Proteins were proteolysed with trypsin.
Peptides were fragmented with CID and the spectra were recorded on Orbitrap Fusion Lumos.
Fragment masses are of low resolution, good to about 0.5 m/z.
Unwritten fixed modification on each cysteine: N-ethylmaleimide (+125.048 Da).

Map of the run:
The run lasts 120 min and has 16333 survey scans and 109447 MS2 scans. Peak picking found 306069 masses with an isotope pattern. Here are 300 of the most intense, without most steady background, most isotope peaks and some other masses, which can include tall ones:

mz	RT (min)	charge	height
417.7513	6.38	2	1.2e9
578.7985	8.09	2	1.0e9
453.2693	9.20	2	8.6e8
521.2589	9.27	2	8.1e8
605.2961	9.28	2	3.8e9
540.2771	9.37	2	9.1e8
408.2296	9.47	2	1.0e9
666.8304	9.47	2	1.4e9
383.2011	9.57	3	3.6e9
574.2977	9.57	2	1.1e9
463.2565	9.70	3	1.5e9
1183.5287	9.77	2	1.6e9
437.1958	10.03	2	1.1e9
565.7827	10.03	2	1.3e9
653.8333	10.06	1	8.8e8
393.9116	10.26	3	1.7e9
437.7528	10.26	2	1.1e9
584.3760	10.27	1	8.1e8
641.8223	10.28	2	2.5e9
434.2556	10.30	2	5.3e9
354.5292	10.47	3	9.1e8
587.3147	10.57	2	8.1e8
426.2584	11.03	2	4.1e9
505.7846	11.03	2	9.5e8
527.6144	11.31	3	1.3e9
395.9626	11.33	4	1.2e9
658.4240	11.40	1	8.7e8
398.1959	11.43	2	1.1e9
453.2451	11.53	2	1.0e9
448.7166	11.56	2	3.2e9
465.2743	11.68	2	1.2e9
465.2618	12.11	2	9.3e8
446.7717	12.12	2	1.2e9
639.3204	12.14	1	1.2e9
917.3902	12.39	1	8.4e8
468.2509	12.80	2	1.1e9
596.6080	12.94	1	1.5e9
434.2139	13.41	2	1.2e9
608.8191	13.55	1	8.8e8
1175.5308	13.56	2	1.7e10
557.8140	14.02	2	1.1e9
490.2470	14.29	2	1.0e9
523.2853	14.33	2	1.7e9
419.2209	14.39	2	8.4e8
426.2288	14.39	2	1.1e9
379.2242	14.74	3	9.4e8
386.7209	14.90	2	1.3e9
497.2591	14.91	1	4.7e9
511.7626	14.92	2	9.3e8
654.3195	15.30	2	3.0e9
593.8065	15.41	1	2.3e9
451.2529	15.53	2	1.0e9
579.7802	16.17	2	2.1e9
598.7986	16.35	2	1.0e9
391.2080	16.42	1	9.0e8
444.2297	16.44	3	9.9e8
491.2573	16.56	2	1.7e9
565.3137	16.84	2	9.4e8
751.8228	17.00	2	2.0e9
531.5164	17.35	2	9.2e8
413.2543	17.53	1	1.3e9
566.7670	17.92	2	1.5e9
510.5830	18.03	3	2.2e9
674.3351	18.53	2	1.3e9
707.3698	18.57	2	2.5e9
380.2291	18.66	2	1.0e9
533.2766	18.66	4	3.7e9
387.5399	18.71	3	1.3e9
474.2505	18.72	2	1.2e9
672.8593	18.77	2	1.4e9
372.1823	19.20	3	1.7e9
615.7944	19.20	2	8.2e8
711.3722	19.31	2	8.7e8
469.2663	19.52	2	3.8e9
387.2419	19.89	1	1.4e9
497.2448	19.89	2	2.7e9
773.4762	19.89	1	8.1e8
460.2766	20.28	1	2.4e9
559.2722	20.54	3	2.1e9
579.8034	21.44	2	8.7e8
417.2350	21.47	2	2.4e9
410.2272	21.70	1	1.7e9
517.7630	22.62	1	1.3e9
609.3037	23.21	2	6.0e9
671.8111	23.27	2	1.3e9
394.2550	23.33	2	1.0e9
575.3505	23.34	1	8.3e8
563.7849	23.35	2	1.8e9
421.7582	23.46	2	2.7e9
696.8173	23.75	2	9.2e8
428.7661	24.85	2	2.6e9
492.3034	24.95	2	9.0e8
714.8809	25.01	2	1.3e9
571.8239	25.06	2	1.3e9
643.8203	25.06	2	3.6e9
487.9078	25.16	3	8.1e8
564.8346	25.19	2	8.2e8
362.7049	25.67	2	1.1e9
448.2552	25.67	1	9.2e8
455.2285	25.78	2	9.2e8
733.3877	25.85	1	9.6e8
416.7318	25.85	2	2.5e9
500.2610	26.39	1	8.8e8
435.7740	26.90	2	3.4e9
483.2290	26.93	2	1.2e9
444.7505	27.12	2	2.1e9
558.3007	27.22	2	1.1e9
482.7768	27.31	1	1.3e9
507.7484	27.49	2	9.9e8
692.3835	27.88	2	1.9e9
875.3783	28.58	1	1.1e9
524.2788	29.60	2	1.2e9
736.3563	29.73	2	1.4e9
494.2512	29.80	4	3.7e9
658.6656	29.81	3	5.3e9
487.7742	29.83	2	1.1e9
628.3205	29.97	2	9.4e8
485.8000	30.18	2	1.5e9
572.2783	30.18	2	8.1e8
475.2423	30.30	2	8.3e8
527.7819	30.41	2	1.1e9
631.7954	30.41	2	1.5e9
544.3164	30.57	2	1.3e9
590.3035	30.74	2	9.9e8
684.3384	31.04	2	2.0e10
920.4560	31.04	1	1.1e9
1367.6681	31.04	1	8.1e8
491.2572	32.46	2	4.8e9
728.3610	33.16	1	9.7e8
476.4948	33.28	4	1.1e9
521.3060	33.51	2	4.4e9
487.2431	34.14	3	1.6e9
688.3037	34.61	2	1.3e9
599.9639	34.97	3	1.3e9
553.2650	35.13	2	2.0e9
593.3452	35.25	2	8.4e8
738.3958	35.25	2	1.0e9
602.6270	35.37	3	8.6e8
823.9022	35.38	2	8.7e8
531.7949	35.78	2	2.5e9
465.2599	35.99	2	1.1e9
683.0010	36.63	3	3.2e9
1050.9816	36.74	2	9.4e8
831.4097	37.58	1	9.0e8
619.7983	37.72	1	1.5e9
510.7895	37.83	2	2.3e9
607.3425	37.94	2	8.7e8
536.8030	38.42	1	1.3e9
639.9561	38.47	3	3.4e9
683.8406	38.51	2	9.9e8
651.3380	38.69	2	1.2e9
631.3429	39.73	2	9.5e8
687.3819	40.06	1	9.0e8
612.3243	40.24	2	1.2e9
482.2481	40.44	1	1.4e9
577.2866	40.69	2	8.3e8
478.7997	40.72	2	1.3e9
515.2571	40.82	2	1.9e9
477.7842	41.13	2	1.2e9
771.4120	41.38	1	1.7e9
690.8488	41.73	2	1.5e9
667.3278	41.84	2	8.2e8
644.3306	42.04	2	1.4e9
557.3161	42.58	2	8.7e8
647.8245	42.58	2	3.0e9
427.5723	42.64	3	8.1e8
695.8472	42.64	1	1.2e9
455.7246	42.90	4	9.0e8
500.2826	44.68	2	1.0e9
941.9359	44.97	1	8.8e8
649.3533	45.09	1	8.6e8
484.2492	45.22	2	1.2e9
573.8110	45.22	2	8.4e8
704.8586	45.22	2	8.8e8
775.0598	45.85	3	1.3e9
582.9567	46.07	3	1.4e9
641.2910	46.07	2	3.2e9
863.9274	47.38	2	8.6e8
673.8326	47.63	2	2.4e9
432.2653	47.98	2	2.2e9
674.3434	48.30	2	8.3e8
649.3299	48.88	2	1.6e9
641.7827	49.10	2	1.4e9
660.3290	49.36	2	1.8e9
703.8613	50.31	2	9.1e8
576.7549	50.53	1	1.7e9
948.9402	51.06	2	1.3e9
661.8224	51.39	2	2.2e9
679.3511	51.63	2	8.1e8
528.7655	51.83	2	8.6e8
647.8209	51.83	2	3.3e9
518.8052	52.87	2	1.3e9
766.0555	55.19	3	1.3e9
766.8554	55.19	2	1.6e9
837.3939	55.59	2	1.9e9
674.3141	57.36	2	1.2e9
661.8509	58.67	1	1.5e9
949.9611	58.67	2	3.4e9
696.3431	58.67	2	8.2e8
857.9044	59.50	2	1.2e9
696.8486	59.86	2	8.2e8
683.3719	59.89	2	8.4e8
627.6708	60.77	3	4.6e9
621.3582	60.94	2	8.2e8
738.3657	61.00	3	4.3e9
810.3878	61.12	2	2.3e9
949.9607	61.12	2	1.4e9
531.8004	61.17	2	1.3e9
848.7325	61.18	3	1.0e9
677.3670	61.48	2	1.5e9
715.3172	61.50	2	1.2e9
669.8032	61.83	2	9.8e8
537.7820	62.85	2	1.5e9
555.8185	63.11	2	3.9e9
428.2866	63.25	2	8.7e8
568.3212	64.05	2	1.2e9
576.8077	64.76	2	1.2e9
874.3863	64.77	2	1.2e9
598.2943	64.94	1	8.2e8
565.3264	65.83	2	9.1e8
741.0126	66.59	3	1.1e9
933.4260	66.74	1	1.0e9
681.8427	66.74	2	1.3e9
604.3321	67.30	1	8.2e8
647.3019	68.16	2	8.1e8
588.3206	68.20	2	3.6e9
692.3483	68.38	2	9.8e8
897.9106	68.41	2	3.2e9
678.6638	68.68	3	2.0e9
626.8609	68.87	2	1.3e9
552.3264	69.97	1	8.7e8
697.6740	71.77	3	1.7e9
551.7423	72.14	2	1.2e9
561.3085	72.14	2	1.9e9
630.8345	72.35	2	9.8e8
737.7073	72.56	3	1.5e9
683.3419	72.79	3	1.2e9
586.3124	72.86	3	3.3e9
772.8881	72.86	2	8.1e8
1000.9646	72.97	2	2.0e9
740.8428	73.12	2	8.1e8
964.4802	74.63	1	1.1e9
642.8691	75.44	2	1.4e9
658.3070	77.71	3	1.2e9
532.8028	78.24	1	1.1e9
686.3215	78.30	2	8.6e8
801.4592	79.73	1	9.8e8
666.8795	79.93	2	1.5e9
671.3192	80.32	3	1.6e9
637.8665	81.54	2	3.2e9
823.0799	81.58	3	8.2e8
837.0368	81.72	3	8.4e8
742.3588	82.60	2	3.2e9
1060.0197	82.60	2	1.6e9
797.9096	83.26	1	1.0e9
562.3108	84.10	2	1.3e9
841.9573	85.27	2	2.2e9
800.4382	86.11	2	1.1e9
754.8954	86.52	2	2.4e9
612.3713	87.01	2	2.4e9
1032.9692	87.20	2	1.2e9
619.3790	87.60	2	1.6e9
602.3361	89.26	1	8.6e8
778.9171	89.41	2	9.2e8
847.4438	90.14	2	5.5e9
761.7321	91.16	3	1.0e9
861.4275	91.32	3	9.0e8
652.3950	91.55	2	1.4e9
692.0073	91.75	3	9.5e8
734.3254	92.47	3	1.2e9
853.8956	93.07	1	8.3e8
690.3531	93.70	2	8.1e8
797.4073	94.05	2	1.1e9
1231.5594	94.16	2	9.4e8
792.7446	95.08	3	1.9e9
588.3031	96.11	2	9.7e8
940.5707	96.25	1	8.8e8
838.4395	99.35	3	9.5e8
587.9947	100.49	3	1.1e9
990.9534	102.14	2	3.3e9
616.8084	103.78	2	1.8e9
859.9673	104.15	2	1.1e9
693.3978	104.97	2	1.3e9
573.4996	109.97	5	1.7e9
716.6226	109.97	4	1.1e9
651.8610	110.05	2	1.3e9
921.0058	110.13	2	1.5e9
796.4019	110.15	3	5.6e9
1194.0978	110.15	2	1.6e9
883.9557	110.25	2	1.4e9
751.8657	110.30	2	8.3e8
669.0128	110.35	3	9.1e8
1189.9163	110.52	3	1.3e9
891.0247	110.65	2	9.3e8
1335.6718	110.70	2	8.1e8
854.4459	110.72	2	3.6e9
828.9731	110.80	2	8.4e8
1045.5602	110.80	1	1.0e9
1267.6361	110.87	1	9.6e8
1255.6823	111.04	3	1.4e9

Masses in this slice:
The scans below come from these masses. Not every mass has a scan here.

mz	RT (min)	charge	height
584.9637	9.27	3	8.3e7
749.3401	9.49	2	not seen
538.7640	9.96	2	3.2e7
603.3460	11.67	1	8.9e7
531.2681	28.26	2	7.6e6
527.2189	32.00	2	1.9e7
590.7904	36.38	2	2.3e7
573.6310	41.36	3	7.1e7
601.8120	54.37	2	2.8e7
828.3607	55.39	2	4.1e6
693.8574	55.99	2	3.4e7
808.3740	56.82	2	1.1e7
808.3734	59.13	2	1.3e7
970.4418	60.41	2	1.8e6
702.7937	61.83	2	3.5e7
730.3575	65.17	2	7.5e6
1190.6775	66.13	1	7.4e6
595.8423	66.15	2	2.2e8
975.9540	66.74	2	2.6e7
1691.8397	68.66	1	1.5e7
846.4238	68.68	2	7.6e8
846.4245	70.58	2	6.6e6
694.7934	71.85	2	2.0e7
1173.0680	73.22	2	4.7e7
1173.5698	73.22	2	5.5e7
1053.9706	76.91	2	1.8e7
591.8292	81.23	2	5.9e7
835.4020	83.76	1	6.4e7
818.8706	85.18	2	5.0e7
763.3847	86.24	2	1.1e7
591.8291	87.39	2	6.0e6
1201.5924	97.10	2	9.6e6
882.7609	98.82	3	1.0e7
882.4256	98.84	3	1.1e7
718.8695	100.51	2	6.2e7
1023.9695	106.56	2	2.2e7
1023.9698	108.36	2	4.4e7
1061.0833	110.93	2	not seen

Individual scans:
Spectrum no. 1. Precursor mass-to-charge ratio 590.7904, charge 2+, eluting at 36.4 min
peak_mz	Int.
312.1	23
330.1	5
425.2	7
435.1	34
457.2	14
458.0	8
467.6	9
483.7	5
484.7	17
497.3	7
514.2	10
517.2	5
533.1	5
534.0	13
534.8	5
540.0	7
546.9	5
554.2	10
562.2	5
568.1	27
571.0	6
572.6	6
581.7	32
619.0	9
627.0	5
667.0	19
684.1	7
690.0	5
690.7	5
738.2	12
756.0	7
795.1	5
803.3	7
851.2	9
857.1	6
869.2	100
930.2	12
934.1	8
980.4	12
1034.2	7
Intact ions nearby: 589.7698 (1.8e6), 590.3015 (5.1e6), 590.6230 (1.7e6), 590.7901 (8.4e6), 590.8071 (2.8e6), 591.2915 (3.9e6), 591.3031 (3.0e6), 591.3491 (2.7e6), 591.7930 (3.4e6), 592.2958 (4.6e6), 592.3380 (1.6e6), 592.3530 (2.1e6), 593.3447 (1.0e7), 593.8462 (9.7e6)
Explained peaks: 554.2 = y4 | 667.0 = y5 +L | 738.2 = y6 +A | 851.2 = y7 +L | 980.4 = y8 +E | 330.1 = b3 +AEE | 514.2 = b5 +LA | 627.0 = b6 +L | 1034.2 = b9 +EDY | 312.1 = b3-H2O | 581.7 = precursor-H2O++
Rank 1: AEELALEDYK
Conf.: very high
Also possible: none in contention

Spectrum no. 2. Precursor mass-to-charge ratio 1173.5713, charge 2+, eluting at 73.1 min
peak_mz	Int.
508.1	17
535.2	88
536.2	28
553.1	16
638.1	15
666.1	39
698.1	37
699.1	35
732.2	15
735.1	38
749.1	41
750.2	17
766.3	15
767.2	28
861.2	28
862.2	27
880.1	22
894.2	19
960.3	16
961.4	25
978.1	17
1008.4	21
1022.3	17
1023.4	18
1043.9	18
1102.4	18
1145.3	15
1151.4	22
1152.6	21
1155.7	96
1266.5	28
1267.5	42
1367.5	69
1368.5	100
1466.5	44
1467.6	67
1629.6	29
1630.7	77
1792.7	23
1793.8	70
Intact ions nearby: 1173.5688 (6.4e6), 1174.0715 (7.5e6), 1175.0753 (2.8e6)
Explained peaks: 638.1 = y5 | 766.3 = y6 +Q | 894.2 = y7 +Q | 1022.3 = y8 +Q | 1151.4 = y9 +E | 1266.5 = y10 +D | 1367.5 = y11 +T | 1466.5 = y12 +V | 1629.6 = y13 +Y | 1792.7 = y14 +Y | 553.1 = b5 | 535.2 = b5-H2O | 861.2 = b7-H2O | 960.3 = b8-H2O | 961.4 = b8-NH3
Rank 1: EPLNVYYVTDEQQQSQYIK as its M+1 isotope
Conf.: high
Also possible: EPLNVYYVTDEQ(deam)QQSQYIK (very low)
Deamidation and a 13C precursor both add about 1 Da.

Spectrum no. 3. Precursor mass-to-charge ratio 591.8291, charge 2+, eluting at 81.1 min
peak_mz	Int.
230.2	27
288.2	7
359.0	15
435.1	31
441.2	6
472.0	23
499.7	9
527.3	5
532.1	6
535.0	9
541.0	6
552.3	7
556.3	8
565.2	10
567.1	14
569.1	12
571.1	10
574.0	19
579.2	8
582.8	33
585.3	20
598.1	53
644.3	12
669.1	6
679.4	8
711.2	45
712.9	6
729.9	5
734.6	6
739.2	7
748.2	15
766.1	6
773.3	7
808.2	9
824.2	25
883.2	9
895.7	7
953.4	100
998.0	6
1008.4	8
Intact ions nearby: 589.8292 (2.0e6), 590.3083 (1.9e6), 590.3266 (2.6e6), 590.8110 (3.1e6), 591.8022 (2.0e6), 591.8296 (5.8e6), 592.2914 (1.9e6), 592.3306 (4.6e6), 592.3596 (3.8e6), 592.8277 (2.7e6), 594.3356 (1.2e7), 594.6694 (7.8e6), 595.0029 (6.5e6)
Explained peaks: 288.2 = y2 +IR | 435.1 = y3 +F | 598.1 = y4 +Y | 711.2 = y5 +L | 824.2 = y6 +L | 953.4 = y7 +E | 230.2 = b2 +TQ | 359.0 = b3 +E | 472.0 = b4 +L | 585.3 = b5 +L | 748.2 = b6 +Y | 1008.4 = b8 +FI | 532.1 = y8-H2O++ | 567.1 = b5-H2O | 582.8 = precursor-H2O++
Rank 1: TQELLYFIR
Conf.: very high
Also possible: none in contention

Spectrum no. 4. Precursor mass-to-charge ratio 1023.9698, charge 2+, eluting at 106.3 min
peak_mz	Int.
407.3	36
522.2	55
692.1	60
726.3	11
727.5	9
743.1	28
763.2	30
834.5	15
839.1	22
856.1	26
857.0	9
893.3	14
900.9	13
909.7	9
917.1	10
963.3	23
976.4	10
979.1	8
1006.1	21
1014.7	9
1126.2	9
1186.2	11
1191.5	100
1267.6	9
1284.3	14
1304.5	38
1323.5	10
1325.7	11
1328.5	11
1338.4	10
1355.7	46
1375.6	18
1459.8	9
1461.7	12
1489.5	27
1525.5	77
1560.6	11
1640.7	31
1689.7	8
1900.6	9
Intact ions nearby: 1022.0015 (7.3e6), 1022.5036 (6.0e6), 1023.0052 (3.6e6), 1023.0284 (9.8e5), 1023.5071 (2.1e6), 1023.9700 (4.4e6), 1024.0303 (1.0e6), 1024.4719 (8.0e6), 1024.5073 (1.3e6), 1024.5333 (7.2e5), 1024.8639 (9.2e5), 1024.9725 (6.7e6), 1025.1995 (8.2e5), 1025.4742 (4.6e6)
Explained peaks: 407.3 = y3 +PYK | 522.2 = y4 +D | 692.1 = y6 +GL | 763.2 = y7 +A | 834.5 = y8 +A | 963.3 = y9 +E | 1191.5 = y10 +C | 1304.5 = y11 +I | 1375.6 = y12 +A | 1489.5 = y13 +N | 1560.6 = y14 +A | 1689.7 = y15 +E | 909.7 = y16++ +E | 743.1 = b7 | 856.1 = b8 +I | 1284.3 = b11 +CEA | 1355.7 = b12 +A | 1525.5 = b14 +GL | 1640.7 = b15 +D | 1900.6 = b17 +PY | 900.9 = y16-H2O++ | 726.3 = b7-NH3 | 839.1 = b8-NH3 | 1267.6 = b11-NH3 | 1338.4 = b12-NH3 | 1014.7 = precursor-H2O++ | 857.0 = b8 isotope
Rank 1: DIEEANAICEAAGLDPYK
Conf.: very high
Also possible: none in contention

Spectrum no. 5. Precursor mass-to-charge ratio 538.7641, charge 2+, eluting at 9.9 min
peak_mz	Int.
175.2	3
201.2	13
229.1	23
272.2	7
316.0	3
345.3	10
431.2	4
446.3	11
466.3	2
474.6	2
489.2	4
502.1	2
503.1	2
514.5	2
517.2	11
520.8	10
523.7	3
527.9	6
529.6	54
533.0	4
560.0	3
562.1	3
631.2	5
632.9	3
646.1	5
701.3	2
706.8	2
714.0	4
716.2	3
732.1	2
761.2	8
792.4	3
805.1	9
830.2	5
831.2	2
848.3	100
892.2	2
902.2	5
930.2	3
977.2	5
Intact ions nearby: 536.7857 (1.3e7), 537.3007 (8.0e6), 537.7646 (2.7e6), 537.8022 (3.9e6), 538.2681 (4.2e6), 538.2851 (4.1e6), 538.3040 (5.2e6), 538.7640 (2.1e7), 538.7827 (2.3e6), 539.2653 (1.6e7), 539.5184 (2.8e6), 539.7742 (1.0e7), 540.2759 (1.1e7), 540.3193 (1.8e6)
Explained peaks: 175.2 = y1 +R | 345.3 = y3 +GL | 446.3 = y4 +T | 517.2 = y5 +A | 646.1 = y6 +E | 761.2 = y7 +D | 848.3 = y8 +S | 489.2 = y9++ +E | 229.1 = b2 +VE | 316.0 = b3 +S | 431.2 = b4 +D | 560.0 = b5 +E | 631.2 = b6 +A | 732.1 = b7 +T | 902.2 = b9 +GL | 830.2 = y8-H2O | 201.2 = a2 | 529.6 = precursor-H2O++
Rank 1: VESDEATGLR
Conf.: very high
Also possible: none in contention

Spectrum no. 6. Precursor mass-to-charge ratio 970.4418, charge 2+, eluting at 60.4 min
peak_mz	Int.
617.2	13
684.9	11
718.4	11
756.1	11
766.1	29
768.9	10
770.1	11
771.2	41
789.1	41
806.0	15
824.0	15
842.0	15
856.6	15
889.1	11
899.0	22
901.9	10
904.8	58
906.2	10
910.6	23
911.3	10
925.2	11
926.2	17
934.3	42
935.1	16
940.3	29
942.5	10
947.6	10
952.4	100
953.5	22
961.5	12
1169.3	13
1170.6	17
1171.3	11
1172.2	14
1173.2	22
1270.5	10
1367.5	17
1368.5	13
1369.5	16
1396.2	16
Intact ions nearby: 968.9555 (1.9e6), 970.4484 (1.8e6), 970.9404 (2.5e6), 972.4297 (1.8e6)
Explained peaks: none
Rank 1: not identified

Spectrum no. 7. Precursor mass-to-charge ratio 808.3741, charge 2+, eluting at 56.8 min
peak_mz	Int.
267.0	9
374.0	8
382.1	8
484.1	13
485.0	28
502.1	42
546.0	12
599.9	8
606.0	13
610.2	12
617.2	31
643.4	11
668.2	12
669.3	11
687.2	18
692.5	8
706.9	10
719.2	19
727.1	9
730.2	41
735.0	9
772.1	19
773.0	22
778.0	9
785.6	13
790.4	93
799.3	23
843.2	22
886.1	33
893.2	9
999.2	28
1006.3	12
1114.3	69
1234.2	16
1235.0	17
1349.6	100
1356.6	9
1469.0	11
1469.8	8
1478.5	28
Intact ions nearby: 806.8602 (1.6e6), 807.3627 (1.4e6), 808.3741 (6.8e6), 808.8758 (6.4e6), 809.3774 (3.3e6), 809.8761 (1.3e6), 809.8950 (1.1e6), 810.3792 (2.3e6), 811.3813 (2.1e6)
Explained peaks: 374.0 = y4 | 502.1 = y5 +Q | 617.2 = y6 +D | 730.2 = y7 +L | 843.2 = y8 +I | 1006.3 = y9 +Y | 1234.2 = y10 +C | 1349.6 = y11 +D | 1478.5 = y12 +E | 267.0 = b2 +HE | 382.1 = b3 +D | 610.2 = b4 +C | 773.0 = b5 +Y | 886.1 = b6 +I | 999.2 = b7 +L | 1114.3 = b8 +D | 484.1 = y5-H2O | 485.0 = y5-NH3 | 599.9 = y6-NH3 | 799.3 = precursor-H2O++
Rank 1: HEDCYILDQGGLK
Conf.: very high
Also possible: none in contention

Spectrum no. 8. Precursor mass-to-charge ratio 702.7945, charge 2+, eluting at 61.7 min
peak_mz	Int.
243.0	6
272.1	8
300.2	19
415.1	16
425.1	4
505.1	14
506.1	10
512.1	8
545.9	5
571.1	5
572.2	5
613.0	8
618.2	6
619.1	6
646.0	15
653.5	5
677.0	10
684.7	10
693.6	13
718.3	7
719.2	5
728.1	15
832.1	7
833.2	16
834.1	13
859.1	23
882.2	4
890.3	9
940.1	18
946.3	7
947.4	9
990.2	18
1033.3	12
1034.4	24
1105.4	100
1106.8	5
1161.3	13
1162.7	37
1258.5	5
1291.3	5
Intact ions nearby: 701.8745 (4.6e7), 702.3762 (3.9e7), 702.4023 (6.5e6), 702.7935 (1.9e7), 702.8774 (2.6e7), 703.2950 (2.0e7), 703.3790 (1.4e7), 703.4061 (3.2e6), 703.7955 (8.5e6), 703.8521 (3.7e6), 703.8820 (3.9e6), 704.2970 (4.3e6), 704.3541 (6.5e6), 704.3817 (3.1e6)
Explained peaks: 425.1 = y3 +YDK | 512.1 = y4 +S | 613.0 = y5 +T | 728.1 = y6 +D | 859.1 = y7 +M | 990.2 = y8 +M | 1105.4 = y9 +D | 1291.3 = y10 +W | 300.2 = b2 +IW | 415.1 = b3 +D | 545.9 = b4 +M | 677.0 = b5 +M | 1258.5 = b10 | 272.1 = a2 | 693.6 = precursor-H2O++
Rank 1: IWDMMDTSYDK
Conf.: very high
Also possible: none in contention

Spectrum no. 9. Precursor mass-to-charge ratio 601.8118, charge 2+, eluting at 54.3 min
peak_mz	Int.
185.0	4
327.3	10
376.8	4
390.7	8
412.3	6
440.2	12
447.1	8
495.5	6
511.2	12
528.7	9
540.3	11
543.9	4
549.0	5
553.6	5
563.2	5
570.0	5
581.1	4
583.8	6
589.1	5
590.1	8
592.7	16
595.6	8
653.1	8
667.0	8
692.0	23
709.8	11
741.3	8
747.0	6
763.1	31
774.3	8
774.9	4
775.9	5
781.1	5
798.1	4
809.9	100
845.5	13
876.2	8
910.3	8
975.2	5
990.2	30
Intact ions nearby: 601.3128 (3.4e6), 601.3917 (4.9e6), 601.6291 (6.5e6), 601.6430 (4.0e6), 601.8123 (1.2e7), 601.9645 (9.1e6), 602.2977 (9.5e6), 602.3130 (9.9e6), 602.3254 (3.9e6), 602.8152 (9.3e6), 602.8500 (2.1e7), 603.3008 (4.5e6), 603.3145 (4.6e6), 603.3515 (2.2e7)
Explained peaks: 692.0 = y5 | 763.1 = y6 +A | 876.2 = y7 +I | 990.2 = y8 +N | 495.5 = y8++ | 327.3 = b3 +VIN | 440.2 = b4 +I | 511.2 = b5 +A | 581.1 = b6-NH3 | 185.0 = a2 | 412.3 = a4 | 592.7 = precursor-H2O++
Rank 1: VINIASWEDR
Conf.: high
Also possible: none in contention

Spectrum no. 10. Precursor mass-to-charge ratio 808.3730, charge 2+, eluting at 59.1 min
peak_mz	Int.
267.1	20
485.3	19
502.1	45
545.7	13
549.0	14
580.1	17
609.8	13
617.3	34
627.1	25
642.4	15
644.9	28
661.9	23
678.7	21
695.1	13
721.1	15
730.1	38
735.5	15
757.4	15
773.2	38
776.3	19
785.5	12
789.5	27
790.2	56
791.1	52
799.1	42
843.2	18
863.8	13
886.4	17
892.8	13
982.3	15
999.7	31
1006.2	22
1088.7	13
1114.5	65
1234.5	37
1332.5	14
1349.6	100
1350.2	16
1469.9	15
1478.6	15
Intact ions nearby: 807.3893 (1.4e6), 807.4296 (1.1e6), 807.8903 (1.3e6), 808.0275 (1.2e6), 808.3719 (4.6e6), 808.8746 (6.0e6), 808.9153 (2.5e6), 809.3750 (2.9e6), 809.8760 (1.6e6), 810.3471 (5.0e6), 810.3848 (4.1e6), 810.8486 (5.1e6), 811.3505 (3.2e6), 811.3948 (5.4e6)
Same precursor as scan 7, but 2 min later. The peaks in common include that scan's b8, y5, y6, y7, y8, y10, y11 and y12.
Explained peaks: 502.1 = y5 | 617.3 = y6 +D | 730.1 = y7 +L | 843.2 = y8 +I | 1234.5 = y10 +CY | 1349.6 = y11 +D | 1478.6 = y12 +E | 267.1 = b2 +HE | 773.2 = b5 +DCY | 886.4 = b6 +I | 1114.5 = b8 +LD | 678.7 = b11++ +QGG | 735.5 = b12++ +L | 485.3 = y5-NH3 | 1332.5 = y11-NH3 | 799.1 = precursor-H2O++
Rank 1: HEDCYILDQGGLK
Conf.: very high
Also possible: none in contention

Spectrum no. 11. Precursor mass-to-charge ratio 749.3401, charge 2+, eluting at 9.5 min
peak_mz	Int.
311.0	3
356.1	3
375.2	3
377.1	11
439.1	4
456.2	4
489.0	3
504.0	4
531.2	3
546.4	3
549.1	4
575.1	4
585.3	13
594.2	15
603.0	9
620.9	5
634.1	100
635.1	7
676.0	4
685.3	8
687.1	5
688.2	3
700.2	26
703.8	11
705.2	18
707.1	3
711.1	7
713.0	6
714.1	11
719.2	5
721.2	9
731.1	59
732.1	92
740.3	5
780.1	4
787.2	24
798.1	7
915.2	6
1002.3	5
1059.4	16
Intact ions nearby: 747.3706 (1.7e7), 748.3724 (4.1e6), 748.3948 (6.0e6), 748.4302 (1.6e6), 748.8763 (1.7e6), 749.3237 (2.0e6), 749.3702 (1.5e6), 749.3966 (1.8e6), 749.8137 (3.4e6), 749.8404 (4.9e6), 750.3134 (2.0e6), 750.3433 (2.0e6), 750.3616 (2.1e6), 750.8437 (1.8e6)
Explained peaks: 375.2 = y3 +AER | 489.0 = y4 +N | 603.0 = y5 +N | 700.2 = y6 +P | 787.2 = y7 +S | 915.2 = y8 +Q | 1002.3 = y9 +S | 1059.4 = y10 +G | 594.2 = y11++ +Q | 311.0 = b2 +FY | 439.1 = b3 +Q | 711.1 = b6 +GSQ | 798.1 = b7 +S | 780.1 = b7-H2O | 740.3 = precursor-H2O++
Rank 1: FYQGSQSPNNAER
Conf.: very high
Also possible: none in contention

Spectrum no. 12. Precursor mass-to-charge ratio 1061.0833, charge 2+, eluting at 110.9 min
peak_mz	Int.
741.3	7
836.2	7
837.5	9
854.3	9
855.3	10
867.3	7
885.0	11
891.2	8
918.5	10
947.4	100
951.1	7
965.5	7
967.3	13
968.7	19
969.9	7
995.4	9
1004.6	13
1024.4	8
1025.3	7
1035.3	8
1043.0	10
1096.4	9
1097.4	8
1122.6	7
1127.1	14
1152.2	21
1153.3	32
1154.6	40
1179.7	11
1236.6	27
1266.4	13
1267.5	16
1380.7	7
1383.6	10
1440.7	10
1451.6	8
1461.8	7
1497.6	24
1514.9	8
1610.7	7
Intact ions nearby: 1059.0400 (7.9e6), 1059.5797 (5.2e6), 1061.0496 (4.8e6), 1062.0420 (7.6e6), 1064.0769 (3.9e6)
Explained peaks: 1122.6 = y10 | 1179.7 = y11 +G | 1236.6 = y12 +G | 1383.6 = y13 +F | 1440.7 = y14 +G | 1497.6 = y15 +G | 1610.7 = y16 +L | 1004.6 = y21++ | 1461.8 = b16 | 995.4 = y21-H2O++ | 867.3 = b10-H2O
Rank 1: LGVLGALGGFGGSFDLSVLDVK
Conf.: high
Also possible: none in contention

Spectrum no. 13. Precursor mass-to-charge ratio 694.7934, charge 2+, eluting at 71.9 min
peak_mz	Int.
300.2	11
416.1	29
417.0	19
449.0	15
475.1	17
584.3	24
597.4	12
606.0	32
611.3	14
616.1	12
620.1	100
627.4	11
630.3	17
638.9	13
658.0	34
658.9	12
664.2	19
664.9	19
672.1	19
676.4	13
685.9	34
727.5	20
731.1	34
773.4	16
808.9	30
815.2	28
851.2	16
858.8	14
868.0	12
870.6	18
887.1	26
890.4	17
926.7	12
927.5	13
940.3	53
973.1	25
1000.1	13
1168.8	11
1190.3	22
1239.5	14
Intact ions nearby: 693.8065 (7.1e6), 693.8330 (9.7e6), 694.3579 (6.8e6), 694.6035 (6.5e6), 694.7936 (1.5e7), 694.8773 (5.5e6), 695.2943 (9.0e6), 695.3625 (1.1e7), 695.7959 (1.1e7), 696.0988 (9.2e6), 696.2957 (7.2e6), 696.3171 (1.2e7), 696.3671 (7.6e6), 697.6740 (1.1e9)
Explained peaks: 449.0 = y3 +CAM | 731.1 = y6 +PGQ | 658.0 = b5 | 940.3 = b8 +PGQ | 1239.5 = b10 +CA | 620.1 = b10++ | 685.9 = precursor-H2O++ | 658.9 = b5 isotope
Rank 1: LFEHMPGQCAM
Conf.: low
Also possible: none in contention

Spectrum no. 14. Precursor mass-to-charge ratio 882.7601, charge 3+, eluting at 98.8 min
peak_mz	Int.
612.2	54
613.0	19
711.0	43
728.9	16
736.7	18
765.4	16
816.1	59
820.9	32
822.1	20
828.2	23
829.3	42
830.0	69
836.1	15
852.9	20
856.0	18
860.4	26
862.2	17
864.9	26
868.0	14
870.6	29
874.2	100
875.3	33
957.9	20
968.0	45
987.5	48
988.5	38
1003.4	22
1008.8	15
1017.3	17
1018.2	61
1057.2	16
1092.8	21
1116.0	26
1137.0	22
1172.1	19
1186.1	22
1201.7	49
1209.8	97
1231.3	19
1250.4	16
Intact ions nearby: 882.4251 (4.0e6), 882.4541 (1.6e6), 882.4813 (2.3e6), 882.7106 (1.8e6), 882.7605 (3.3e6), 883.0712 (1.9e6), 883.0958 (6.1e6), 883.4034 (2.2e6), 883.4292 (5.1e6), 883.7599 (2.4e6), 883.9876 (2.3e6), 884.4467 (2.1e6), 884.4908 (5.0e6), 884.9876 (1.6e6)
Explained peaks: 612.2 = y6 | 711.0 = y7 +V | 874.2 = y8 +Y | 987.5 = y9 +I | 736.7 = b12++ | 830.0 = b13++ +W | 968.0 = b15++ +IY | 1017.3 = b16++ +V | 1137.0 = b19++ +PAA | 1201.7 = b20++ +E | 1250.4 = b21++ +P | 875.3 = y8 isotope | 988.5 = y9 isotope
Rank 1: FQSFNERDEVYGWIYVPAAEPK as its M+1 isotope
Conf.: high
Also possible: none in contention

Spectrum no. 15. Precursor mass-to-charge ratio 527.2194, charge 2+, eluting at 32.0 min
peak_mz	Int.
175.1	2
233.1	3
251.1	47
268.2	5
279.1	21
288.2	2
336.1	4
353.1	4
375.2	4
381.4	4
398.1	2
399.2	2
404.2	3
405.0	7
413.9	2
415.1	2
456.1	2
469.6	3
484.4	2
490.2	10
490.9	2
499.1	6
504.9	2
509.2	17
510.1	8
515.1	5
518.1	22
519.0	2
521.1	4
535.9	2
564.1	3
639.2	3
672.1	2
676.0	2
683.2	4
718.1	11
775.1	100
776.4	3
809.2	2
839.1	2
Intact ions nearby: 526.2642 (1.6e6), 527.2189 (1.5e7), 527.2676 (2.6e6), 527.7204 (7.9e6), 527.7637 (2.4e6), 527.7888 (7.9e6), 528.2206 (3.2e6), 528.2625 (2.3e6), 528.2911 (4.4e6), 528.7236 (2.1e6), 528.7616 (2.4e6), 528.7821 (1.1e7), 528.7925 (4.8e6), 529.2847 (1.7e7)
Explained peaks: 175.1 = y1 +R | 288.2 = y2 +L | 375.2 = y3 +S | 490.2 = y4 +D | 718.1 = y5 +C | 775.1 = y6 +G | 469.6 = y7++ +Y | 279.1 = b2 +DY | 336.1 = b3 +G | 564.1 = b4 +C | 251.1 = a2 | 518.1 = precursor-H2O++
Rank 1: DYGCDSLR
Conf.: very high
Also possible: none in contention

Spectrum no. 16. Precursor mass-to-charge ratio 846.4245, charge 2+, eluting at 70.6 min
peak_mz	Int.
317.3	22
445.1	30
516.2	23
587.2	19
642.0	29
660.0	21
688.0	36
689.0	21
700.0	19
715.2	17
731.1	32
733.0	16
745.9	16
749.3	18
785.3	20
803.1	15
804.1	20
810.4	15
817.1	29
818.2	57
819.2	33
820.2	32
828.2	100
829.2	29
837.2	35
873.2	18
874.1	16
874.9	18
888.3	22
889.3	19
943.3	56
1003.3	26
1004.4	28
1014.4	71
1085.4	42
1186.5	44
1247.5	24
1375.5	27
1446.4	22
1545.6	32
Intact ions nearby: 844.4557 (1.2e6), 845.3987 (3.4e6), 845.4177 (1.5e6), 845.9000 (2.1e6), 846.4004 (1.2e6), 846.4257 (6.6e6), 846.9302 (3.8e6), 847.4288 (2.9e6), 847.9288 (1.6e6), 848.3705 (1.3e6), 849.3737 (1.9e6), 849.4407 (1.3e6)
Explained peaks: 317.3 = y3 +AVK | 445.1 = y5 +GA | 516.2 = y6 +A | 587.2 = y7 +A | 715.2 = y8 +Q | 943.3 = y9 +C | 1014.4 = y10 +A | 1085.4 = y11 +A | 1186.5 = y12 +T | 803.1 = y16++ | 749.3 = b8 | 1247.5 = b12 | 1375.5 = b14 +GA | 1446.4 = b15 +A | 1545.6 = b16 +V | 837.2 = precursor-H2O++
Rank 1: SLAAYTAACQAAGAAVK
Conf.: very high
Also possible: none in contention

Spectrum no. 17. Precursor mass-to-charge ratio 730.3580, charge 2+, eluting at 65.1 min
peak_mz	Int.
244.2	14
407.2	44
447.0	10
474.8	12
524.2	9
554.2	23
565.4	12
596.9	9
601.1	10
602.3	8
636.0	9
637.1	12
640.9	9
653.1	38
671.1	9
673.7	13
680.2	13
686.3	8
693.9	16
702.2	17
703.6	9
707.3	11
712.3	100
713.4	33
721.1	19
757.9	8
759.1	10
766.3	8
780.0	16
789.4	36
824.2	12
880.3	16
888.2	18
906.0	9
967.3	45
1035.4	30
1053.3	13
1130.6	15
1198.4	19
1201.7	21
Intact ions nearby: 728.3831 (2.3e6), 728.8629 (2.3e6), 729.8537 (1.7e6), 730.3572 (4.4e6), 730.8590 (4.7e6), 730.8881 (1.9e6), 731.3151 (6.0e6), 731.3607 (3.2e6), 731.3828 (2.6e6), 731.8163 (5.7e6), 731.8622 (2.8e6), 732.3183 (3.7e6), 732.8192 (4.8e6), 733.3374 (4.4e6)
Explained peaks: 244.2 = y2 +PK | 407.2 = y3 +Y | 554.2 = y4 +F | 653.1 = y5 +V | 766.3 = y6 +I | 880.3 = y7 +N | 967.3 = y8 +S | 1130.6 = y9 +Y | 1201.7 = y10 +A | 1053.3 = b9 | 789.4 = b7-H2O | 888.2 = b8-H2O | 1035.4 = b9-H2O | 1198.4 = b10-H2O | 721.1 = precursor-H2O++
Rank 1: EEAYSNIVFYPK
Conf.: very high
Also possible: none in contention

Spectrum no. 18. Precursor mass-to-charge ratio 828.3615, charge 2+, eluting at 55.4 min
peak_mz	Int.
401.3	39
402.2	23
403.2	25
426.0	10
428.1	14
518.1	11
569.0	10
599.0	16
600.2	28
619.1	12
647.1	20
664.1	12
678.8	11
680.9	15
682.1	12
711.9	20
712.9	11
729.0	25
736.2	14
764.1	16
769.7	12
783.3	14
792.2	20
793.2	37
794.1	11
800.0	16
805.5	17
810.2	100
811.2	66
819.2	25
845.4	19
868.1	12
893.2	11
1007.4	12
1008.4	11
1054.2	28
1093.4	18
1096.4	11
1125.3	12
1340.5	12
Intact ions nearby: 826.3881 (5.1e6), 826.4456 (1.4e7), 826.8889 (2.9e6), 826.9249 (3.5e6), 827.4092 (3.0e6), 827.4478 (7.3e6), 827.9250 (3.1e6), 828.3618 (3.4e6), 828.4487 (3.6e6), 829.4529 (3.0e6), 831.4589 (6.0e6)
Explained peaks: 868.1 = y7 | 1054.2 = y8 +W | 1125.3 = y9 +A | 1340.5 = y11 +SQ | 403.2 = b4 | 736.2 = y6-H2O | 819.2 = precursor-H2O++
Rank 1: DTVSQAWNFDDTEK
Conf.: moderate
Also possible: none in contention

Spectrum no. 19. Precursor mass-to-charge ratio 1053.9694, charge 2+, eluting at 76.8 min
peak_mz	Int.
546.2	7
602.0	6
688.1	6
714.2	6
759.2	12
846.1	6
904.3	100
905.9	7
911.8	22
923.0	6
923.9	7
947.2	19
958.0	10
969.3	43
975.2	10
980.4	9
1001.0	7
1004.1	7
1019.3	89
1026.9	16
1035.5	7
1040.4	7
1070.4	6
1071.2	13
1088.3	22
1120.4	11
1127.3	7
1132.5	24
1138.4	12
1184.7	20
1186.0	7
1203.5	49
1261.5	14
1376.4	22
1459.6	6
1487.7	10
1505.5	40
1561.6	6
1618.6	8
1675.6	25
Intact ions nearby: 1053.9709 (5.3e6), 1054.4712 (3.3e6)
Explained peaks: 904.3 = y8 | 1019.3 = y9 +D | 1132.5 = y10 +I | 1261.5 = y11 +E | 1376.4 = y12 +D | 1505.5 = y13 +E | 1618.6 = y14 +I | 1675.6 = y15 +G | 911.8 = y16++ +F | 947.2 = y17++ +A | 975.2 = b9 | 1088.3 = b10 +I | 1203.5 = b11 +D | 546.2 = y5-NH3 | 714.2 = b7-NH3 | 1070.4 = b10-H2O
Rank 1: VNAFGIEDEIDPEDEEGTK
Conf.: very high
Also possible: none in contention

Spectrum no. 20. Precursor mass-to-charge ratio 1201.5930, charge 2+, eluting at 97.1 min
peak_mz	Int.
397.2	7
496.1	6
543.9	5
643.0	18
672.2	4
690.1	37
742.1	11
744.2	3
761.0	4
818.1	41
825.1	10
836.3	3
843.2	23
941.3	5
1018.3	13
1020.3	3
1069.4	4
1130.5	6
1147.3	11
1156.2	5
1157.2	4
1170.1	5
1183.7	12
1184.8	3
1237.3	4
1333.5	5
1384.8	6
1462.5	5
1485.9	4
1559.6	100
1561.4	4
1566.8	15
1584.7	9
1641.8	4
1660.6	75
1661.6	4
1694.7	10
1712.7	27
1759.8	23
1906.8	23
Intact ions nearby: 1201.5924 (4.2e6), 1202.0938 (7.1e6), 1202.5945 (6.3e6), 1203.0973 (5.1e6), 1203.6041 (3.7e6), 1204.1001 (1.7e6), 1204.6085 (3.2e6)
Explained peaks: 690.1 = y6 | 761.0 = y7 +A | 818.1 = y8 +G | 1018.3 = y10 +TV | 1147.3 = y11 +E | 1333.5 = y13 +SV | 1462.5 = y14 +E | 1559.6 = y15 +P | 1660.6 = y16 +T | 1759.8 = y17 +V | 1906.8 = y18 +F | 397.2 = b4 | 496.1 = b5 +V | 643.0 = b6 +F | 742.1 = b7 +V | 843.2 = b8 +T | 1069.4 = b10 +PE | 1156.2 = b11 +S | 1384.8 = b13 +VE | 1584.7 = b15 +TV | 1641.8 = b16 +G | 1712.7 = b17 +A | 672.2 = y6-H2O | 744.2 = y7-NH3 | 1130.5 = y11-NH3 | 825.1 = b8-H2O | 1566.8 = b15-H2O | 1694.7 = b17-H2O | 1157.2 = b11 isotope | 1661.6 = y16 isotope
Rank 1: PAEVVFVTPESVETVGAPGEEMK
Conf.: very high
Also possible: none in contention

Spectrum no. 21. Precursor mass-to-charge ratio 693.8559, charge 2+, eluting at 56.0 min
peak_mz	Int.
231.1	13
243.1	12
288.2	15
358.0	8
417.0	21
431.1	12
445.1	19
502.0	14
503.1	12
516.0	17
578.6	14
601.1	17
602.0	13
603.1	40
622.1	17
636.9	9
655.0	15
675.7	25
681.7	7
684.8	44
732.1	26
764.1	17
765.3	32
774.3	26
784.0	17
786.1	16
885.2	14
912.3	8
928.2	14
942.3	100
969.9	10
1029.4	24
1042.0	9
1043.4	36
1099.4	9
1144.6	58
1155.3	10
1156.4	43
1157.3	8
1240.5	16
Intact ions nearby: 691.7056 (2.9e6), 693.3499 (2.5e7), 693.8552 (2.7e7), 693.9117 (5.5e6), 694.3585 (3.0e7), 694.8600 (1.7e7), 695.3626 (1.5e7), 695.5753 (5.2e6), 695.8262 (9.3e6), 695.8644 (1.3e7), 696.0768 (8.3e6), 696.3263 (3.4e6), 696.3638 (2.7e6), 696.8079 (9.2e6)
Explained peaks: 288.2 = y2 +IR | 417.0 = y3 +E | 516.0 = y4 +V | 603.1 = y5 +S | 732.1 = y6 +E | 942.3 = y8 +PI | 1029.4 = y9 +S | 1144.6 = y10 +D | 243.1 = b2 +IE | 358.0 = b3 +D | 445.1 = b4 +S | 655.0 = b6 +PI | 784.0 = b7 +E | 1099.4 = b10 +SVE | 684.8 = precursor-H2O++
Rank 1: IEDSPIESVEIR
Conf.: very high
Also possible: none in contention

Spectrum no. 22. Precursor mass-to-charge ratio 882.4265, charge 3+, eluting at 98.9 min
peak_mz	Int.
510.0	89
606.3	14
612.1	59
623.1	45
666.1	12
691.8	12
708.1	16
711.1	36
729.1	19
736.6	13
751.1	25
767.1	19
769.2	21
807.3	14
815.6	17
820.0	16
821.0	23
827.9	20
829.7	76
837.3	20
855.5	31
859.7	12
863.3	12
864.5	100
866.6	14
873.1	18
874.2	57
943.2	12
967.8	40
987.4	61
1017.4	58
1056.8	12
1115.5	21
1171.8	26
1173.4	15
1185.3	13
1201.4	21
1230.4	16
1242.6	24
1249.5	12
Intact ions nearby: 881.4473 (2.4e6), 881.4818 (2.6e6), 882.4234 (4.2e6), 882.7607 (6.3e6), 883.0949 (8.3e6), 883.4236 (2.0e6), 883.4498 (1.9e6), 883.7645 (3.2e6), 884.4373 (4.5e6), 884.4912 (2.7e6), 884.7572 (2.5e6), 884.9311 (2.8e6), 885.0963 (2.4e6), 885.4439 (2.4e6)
Explained peaks: 612.1 = y6 | 711.1 = y7 +V | 874.2 = y8 +Y | 987.4 = y9 +I | 1173.4 = y10 +W | 1230.4 = y11 +G | 1185.3 = y20++ | 1249.5 = y21++ +Q | 510.0 = b4 | 708.1 = b11++ | 736.6 = b12++ +G | 829.7 = b13++ +W | 967.8 = b15++ +IY | 1017.4 = b16++ +V | 1201.4 = b20++ | 859.7 = y15-H2O++ | 1056.8 = b17-H2O++
Rank 1: FQSFNERDEVYGWIYVPAAEPK
Conf.: high
Also possible: none in contention

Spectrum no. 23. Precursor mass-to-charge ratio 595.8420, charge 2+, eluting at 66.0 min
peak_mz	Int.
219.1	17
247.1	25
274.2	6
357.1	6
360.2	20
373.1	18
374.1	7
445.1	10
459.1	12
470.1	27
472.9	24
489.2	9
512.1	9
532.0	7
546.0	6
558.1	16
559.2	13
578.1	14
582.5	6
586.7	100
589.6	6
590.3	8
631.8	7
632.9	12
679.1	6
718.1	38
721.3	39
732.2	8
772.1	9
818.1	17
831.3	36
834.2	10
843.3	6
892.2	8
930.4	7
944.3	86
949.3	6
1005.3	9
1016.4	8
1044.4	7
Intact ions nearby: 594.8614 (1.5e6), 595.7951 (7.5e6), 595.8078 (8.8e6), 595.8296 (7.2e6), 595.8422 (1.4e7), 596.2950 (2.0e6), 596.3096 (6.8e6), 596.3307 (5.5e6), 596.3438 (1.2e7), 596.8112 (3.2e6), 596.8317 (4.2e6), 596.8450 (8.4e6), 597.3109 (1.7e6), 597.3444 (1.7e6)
Explained peaks: 489.2 = y4 | 590.3 = y5 +T | 718.1 = y6 +Q | 831.3 = y7 +L | 944.3 = y8 +L | 472.9 = y8++ | 247.1 = b2 +VF | 360.2 = b3 +L | 930.4 = b8 | 1044.4 = b9 +N | 357.1 = y3-NH3 | 219.1 = a2 | 445.1 = a4 | 1016.4 = a9 | 586.7 = precursor-H2O++
Rank 1: VFLLQTDLNK
Conf.: very high
Also possible: none in contention

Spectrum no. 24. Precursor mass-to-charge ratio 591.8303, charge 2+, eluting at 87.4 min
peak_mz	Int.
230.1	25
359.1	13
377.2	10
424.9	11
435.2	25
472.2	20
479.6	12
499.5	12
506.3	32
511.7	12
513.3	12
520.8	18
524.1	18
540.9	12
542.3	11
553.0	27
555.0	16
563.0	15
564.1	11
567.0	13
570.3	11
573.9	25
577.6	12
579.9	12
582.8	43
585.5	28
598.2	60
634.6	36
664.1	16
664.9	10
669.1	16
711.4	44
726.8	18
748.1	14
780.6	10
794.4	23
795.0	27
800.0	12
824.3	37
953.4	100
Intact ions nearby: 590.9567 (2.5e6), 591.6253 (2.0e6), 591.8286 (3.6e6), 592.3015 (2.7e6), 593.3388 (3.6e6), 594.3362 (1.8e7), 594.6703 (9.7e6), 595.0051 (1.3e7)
Same precursor as scan 3, but 6 min later. Recurring here: that scan's b3, b4, b6, y3, y4, y5, y6 and y7.
Explained peaks: 435.2 = y3 +FIR | 598.2 = y4 +Y | 711.4 = y5 +L | 824.3 = y6 +L | 953.4 = y7 +E | 230.1 = b2 +TQ | 359.1 = b3 +E | 472.2 = b4 +L | 748.1 = b6 +LY | 582.8 = precursor-H2O++
Rank 1: TQELLYFIR
Conf.: very high
Also possible: none in contention

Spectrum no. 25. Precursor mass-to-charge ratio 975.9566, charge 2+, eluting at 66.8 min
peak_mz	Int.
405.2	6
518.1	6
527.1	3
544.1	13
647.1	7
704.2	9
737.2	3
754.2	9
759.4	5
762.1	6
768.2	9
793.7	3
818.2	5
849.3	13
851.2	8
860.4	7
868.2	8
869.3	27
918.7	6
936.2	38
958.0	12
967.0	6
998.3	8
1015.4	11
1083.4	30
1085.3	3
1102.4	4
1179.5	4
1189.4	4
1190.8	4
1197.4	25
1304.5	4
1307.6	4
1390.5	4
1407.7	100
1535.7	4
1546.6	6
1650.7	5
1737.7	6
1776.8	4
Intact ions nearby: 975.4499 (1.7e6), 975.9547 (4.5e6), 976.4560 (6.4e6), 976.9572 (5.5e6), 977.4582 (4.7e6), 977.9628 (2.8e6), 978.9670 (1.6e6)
Explained peaks: 405.2 = y3 +TER | 518.1 = y4 +L | 647.1 = y5 +E | 762.1 = y6 +D | 849.3 = y7 +S | 936.2 = y8 +S | 1083.4 = y9 +F | 1197.4 = y10 +N | 1407.7 = y12 +PL | 704.2 = y12++ | 1535.7 = y13 +Q | 768.2 = y13++ | 1650.7 = y14 +D | 1737.7 = y15 +S | 869.3 = y15++ | 918.7 = y16++ +V | 544.1 = b5 | 754.2 = b7 +PL | 868.2 = b8 +N | 1015.4 = b9 +F | 1102.4 = b10 +S | 1189.4 = b11 +S | 1304.5 = b12 +D | 1546.6 = b14 +EL | 1776.8 = b16 +TE | 1179.5 = y10-H2O | 1390.5 = y12-NH3 | 759.4 = y13-H2O++ | 860.4 = y15-H2O++ | 527.1 = b5-NH3 | 737.2 = b7-NH3 | 851.2 = b8-NH3 | 998.3 = b9-NH3 | 1085.3 = b10-NH3 | 967.0 = precursor-H2O++
Rank 1: NVSDQPLNFSSDELTER
Conf.: very high
Also possible: none in contention

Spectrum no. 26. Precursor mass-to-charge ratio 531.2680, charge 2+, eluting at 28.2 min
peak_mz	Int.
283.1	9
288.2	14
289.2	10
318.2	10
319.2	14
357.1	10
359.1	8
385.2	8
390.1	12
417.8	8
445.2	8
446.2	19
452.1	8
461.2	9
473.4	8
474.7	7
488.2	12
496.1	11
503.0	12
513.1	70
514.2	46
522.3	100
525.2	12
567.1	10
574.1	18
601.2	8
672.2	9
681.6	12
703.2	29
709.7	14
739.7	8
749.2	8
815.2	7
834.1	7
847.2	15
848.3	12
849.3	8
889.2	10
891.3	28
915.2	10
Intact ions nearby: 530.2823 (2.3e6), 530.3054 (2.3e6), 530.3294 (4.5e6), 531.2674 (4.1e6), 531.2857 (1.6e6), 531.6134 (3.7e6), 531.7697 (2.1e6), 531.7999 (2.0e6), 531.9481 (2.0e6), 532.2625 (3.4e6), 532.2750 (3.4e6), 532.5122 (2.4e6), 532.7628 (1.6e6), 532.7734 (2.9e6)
Explained peaks: 390.1 = y3 +NEK | 461.2 = y4 +A | 574.1 = y5 +L | 703.2 = y6 +E | 417.8 = y7++ +M | 891.3 = y8 +G | 446.2 = y8++ | 359.1 = b4 | 488.2 = b5 +E | 601.2 = b6 +L | 672.2 = b7 +A | 915.2 = b9 +NE | 522.3 = precursor-H2O++
Rank 1: GLGMELANEK
Conf.: very high
Also possible: none in contention

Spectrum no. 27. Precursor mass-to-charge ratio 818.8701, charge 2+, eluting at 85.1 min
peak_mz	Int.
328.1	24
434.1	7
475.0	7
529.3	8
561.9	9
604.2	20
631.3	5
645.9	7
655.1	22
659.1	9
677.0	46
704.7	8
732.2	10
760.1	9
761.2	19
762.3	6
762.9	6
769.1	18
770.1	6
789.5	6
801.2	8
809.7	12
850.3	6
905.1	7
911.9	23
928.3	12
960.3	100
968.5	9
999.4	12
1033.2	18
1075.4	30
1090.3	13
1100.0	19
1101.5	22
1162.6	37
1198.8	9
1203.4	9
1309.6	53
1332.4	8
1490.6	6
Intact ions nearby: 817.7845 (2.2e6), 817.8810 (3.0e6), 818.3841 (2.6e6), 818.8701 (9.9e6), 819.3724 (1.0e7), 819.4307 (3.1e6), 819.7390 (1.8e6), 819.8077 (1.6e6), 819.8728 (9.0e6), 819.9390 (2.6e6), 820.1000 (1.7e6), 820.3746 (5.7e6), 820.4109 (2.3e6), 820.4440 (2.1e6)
Explained peaks: 434.1 = y4 | 604.2 = y6 +GL | 732.2 = y7 +Q | 960.3 = y9 +PM | 1075.4 = y10 +D | 1162.6 = y11 +S | 1309.6 = y12 +F | 655.1 = y12++ | 769.1 = y13++ +C | 328.1 = b2 +VC | 475.0 = b3 +F | 561.9 = b4 +S | 677.0 = b5 +D | 905.1 = b7 +PM | 1033.2 = b8 +Q | 1090.3 = b9 +G | 1203.4 = b10 +L | 1332.4 = b11 +E | 1490.6 = b13 +SA | 659.1 = b5-H2O | 809.7 = precursor-H2O++
Rank 1: VCFSDPMQGLESAK
Conf.: very high
Also possible: none in contention

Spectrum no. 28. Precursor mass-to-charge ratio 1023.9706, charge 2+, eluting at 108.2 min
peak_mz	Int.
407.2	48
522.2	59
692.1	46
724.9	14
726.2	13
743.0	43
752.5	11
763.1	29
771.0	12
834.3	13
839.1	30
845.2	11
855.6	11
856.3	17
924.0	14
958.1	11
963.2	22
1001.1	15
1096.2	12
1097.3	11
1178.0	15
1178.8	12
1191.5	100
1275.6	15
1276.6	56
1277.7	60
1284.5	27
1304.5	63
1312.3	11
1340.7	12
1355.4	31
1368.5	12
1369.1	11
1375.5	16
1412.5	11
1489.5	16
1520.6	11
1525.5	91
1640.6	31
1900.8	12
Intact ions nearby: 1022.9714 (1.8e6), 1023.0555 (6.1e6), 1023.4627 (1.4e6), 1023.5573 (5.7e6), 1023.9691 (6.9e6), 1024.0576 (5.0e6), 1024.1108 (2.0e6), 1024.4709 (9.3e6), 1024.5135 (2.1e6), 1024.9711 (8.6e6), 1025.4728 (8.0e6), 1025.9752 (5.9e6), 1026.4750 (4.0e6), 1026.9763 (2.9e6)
The same precursor as scan 4, but 2 min later. Shared peaks include that scan's y6, y7, y8, y9, y10, y11, y12 and y13.
Explained peaks: 407.2 = y3 +PYK | 522.2 = y4 +D | 692.1 = y6 +GL | 763.1 = y7 +A | 834.3 = y8 +A | 963.2 = y9 +E | 1191.5 = y10 +C | 1304.5 = y11 +I | 1375.5 = y12 +A | 1489.5 = y13 +N | 845.2 = y15++ +EA | 743.0 = b7 | 856.3 = b8 +I | 1284.5 = b11 +CEA | 1355.4 = b12 +A | 1412.5 = b13 +G | 1525.5 = b14 +L | 1640.6 = b15 +D | 1900.8 = b17 +PY | 726.2 = b7-NH3 | 839.1 = b8-NH3
Rank 1: DIEEANAICEAAGLDPYK
Conf.: very high
Also possible: none in contention

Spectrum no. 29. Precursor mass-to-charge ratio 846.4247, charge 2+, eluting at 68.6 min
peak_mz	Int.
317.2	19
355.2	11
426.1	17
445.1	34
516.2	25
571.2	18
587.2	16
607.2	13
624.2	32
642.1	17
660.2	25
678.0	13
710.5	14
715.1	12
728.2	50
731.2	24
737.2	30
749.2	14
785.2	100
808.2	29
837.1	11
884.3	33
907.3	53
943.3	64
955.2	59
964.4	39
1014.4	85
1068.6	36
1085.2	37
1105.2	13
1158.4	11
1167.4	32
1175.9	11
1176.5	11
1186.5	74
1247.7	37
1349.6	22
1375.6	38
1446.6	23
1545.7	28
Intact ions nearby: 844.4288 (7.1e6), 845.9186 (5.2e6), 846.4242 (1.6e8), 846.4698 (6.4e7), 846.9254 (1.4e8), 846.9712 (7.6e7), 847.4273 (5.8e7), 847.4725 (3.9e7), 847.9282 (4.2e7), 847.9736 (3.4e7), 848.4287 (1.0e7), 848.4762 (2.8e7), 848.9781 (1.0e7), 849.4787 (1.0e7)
Same precursor as scan 16, but 2 min earlier. The peaks in common include that scan's y5, y6, y7, y8, y9, y10, y11 and y12.
Explained peaks: 317.2 = y3 +AVK | 445.1 = y5 +GA | 516.2 = y6 +A | 587.2 = y7 +A | 715.1 = y8 +Q | 943.3 = y9 +C | 1014.4 = y10 +A | 1085.2 = y11 +A | 1186.5 = y12 +T | 1349.6 = y13 +Y | 607.2 = b6 | 678.0 = b7 +A | 749.2 = b8 +A | 1105.2 = b10 +CQ | 1176.5 = b11 +A | 1247.7 = b12 +A | 1375.6 = b14 +GA | 1446.6 = b15 +A | 1545.7 = b16 +V | 660.2 = b7-H2O | 731.2 = b8-H2O | 1158.4 = b11-H2O | 837.1 = precursor-H2O++
Rank 1: SLAAYTAACQAAGAAVK
Conf.: very high
Also possible: none in contention

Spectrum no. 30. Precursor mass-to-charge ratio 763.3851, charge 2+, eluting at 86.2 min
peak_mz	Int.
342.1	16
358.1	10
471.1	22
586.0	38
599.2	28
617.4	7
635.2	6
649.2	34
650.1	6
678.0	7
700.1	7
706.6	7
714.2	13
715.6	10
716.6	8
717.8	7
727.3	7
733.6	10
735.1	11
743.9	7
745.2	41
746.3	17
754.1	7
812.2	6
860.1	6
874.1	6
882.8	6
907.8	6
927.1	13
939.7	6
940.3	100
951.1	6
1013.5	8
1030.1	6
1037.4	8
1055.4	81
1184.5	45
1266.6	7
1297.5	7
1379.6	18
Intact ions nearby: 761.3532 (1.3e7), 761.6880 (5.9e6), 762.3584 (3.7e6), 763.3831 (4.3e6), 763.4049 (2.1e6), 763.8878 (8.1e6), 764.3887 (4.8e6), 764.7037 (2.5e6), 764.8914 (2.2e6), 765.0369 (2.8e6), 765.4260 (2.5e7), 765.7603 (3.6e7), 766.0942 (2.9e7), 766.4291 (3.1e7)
Explained peaks: 599.2 = y5 | 714.2 = y6 +D | 358.1 = y6++ | 940.3 = y8 +PE | 1055.4 = y9 +D | 1184.5 = y10 +E | 1297.5 = y11 +L | 649.2 = y11++ | 342.1 = b3 +DLL | 471.1 = b4 +E | 586.0 = b5 +D | 812.2 = b7 +PE | 927.1 = b8 +D | 1266.6 = b11 +PEL | 1379.6 = b12 +L | 1037.4 = y9-H2O
Rank 1: DLLEDPEDPELLK
Conf.: very high
Also possible: none in contention

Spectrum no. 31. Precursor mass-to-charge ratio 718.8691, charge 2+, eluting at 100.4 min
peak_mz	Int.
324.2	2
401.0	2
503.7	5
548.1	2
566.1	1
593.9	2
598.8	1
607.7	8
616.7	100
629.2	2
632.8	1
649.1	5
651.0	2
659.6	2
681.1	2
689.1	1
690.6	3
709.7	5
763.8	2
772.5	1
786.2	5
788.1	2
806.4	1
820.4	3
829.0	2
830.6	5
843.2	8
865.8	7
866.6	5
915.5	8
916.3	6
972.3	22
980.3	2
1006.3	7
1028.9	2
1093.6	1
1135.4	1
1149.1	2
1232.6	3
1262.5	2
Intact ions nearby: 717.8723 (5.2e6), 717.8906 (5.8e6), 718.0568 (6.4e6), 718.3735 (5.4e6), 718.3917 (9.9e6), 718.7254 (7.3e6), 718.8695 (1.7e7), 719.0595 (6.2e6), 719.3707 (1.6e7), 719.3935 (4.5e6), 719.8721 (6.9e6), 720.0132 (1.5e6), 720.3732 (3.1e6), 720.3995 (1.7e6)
Explained peaks: 548.1 = y4 | 649.1 = y5 +T | 786.2 = y6 +H | 843.2 = y7 +G | 1006.3 = y8 +Y | 503.7 = y8++ | 1232.6 = y10 +PE | 616.7 = y10++ | 651.0 = b6 | 788.1 = b7 +H | 1262.5 = b11 | 607.7 = y10-H2O++ | 709.7 = precursor-H2O++
Rank 1: GFPEYGHTFILR
Conf.: very high
Also possible: none in contention

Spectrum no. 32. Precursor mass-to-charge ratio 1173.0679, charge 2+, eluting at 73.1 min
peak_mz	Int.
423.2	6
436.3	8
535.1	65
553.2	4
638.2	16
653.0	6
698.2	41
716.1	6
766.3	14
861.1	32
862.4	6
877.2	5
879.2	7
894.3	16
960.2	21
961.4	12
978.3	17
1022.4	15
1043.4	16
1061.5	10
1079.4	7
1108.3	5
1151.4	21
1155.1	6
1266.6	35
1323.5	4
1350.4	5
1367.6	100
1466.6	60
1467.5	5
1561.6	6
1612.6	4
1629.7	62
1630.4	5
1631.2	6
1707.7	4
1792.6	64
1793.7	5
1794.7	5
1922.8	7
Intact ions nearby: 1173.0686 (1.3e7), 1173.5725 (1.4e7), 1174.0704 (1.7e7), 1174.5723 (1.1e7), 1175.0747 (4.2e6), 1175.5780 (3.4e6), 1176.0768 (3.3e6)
Explained peaks: 423.2 = y3 +YIK | 638.2 = y5 +SQ | 766.3 = y6 +Q | 894.3 = y7 +Q | 1022.4 = y8 +Q | 1151.4 = y9 +E | 1266.6 = y10 +D | 1367.6 = y11 +T | 1466.6 = y12 +V | 1629.7 = y13 +Y | 1792.6 = y14 +Y | 1108.3 = y18++ | 553.2 = b5 | 716.1 = b6 +Y | 879.2 = b7 +Y | 978.3 = b8 +V | 1079.4 = b9 +T | 1323.5 = b11 +DE | 1707.7 = b14 +QQQ | 1922.8 = b16 +SQ | 877.2 = y7-NH3 | 1350.4 = y11-NH3 | 1612.6 = y13-NH3 | 436.3 = b4-H2O | 535.1 = b5-H2O | 698.2 = b6-H2O | 861.1 = b7-H2O | 862.4 = b7-NH3 | 960.2 = b8-H2O | 1061.5 = b9-H2O | 1561.6 = b13-H2O | 1467.5 = y12 isotope | 1793.7 = y14 isotope
Rank 1: EPLNVYYVTDEQQQSQYIK
Conf.: very high
Also possible: none in contention

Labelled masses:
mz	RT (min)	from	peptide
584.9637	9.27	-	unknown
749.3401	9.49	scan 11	FYQGSQSPNNAER
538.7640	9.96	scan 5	VESDEATGLR
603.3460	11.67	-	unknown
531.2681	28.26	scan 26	GLGMELANEK
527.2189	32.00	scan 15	DYGCDSLR
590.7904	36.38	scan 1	AEELALEDYK
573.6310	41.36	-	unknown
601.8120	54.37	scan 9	VINIASWEDR
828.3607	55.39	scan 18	DTVSQAWNFDDTEK (uncertain)
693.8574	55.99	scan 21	IEDSPIESVEIR
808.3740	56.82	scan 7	HEDCYILDQGGLK
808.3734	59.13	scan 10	HEDCYILDQGGLK
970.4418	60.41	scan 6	unknown
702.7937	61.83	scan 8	IWDMMDTSYDK
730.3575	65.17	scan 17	EEAYSNIVFYPK
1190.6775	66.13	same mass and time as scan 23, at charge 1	VFLLQTDLNK
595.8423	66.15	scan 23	VFLLQTDLNK
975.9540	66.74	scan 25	NVSDQPLNFSSDELTER
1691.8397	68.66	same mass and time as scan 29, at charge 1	SLAAYTAACQAAGAAVK
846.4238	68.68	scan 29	SLAAYTAACQAAGAAVK
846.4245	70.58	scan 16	SLAAYTAACQAAGAAVK
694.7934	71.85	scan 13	LFEHMPGQCAM (only a guess)
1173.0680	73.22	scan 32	EPLNVYYVTDEQQQSQYIK
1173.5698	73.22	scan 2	EPLNVYYVTDEQQQSQYIK as its M+1 isotope
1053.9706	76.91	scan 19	VNAFGIEDEIDPEDEEGTK
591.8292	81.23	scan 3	TQELLYFIR
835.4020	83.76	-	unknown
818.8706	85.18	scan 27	VCFSDPMQGLESAK
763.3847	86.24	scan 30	DLLEDPEDPELLK
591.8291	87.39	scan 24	TQELLYFIR
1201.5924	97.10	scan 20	PAEVVFVTPESVETVGAPGEEMK
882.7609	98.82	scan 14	FQSFNERDEVYGWIYVPAAEPK as its M+1 isotope
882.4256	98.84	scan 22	FQSFNERDEVYGWIYVPAAEPK
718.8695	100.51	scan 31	GFPEYGHTFILR
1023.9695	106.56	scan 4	DIEEANAICEAAGLDPYK
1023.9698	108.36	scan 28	DIEEANAICEAAGLDPYK
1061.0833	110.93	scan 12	LGVLGALGGFGGSFDLSVLDVK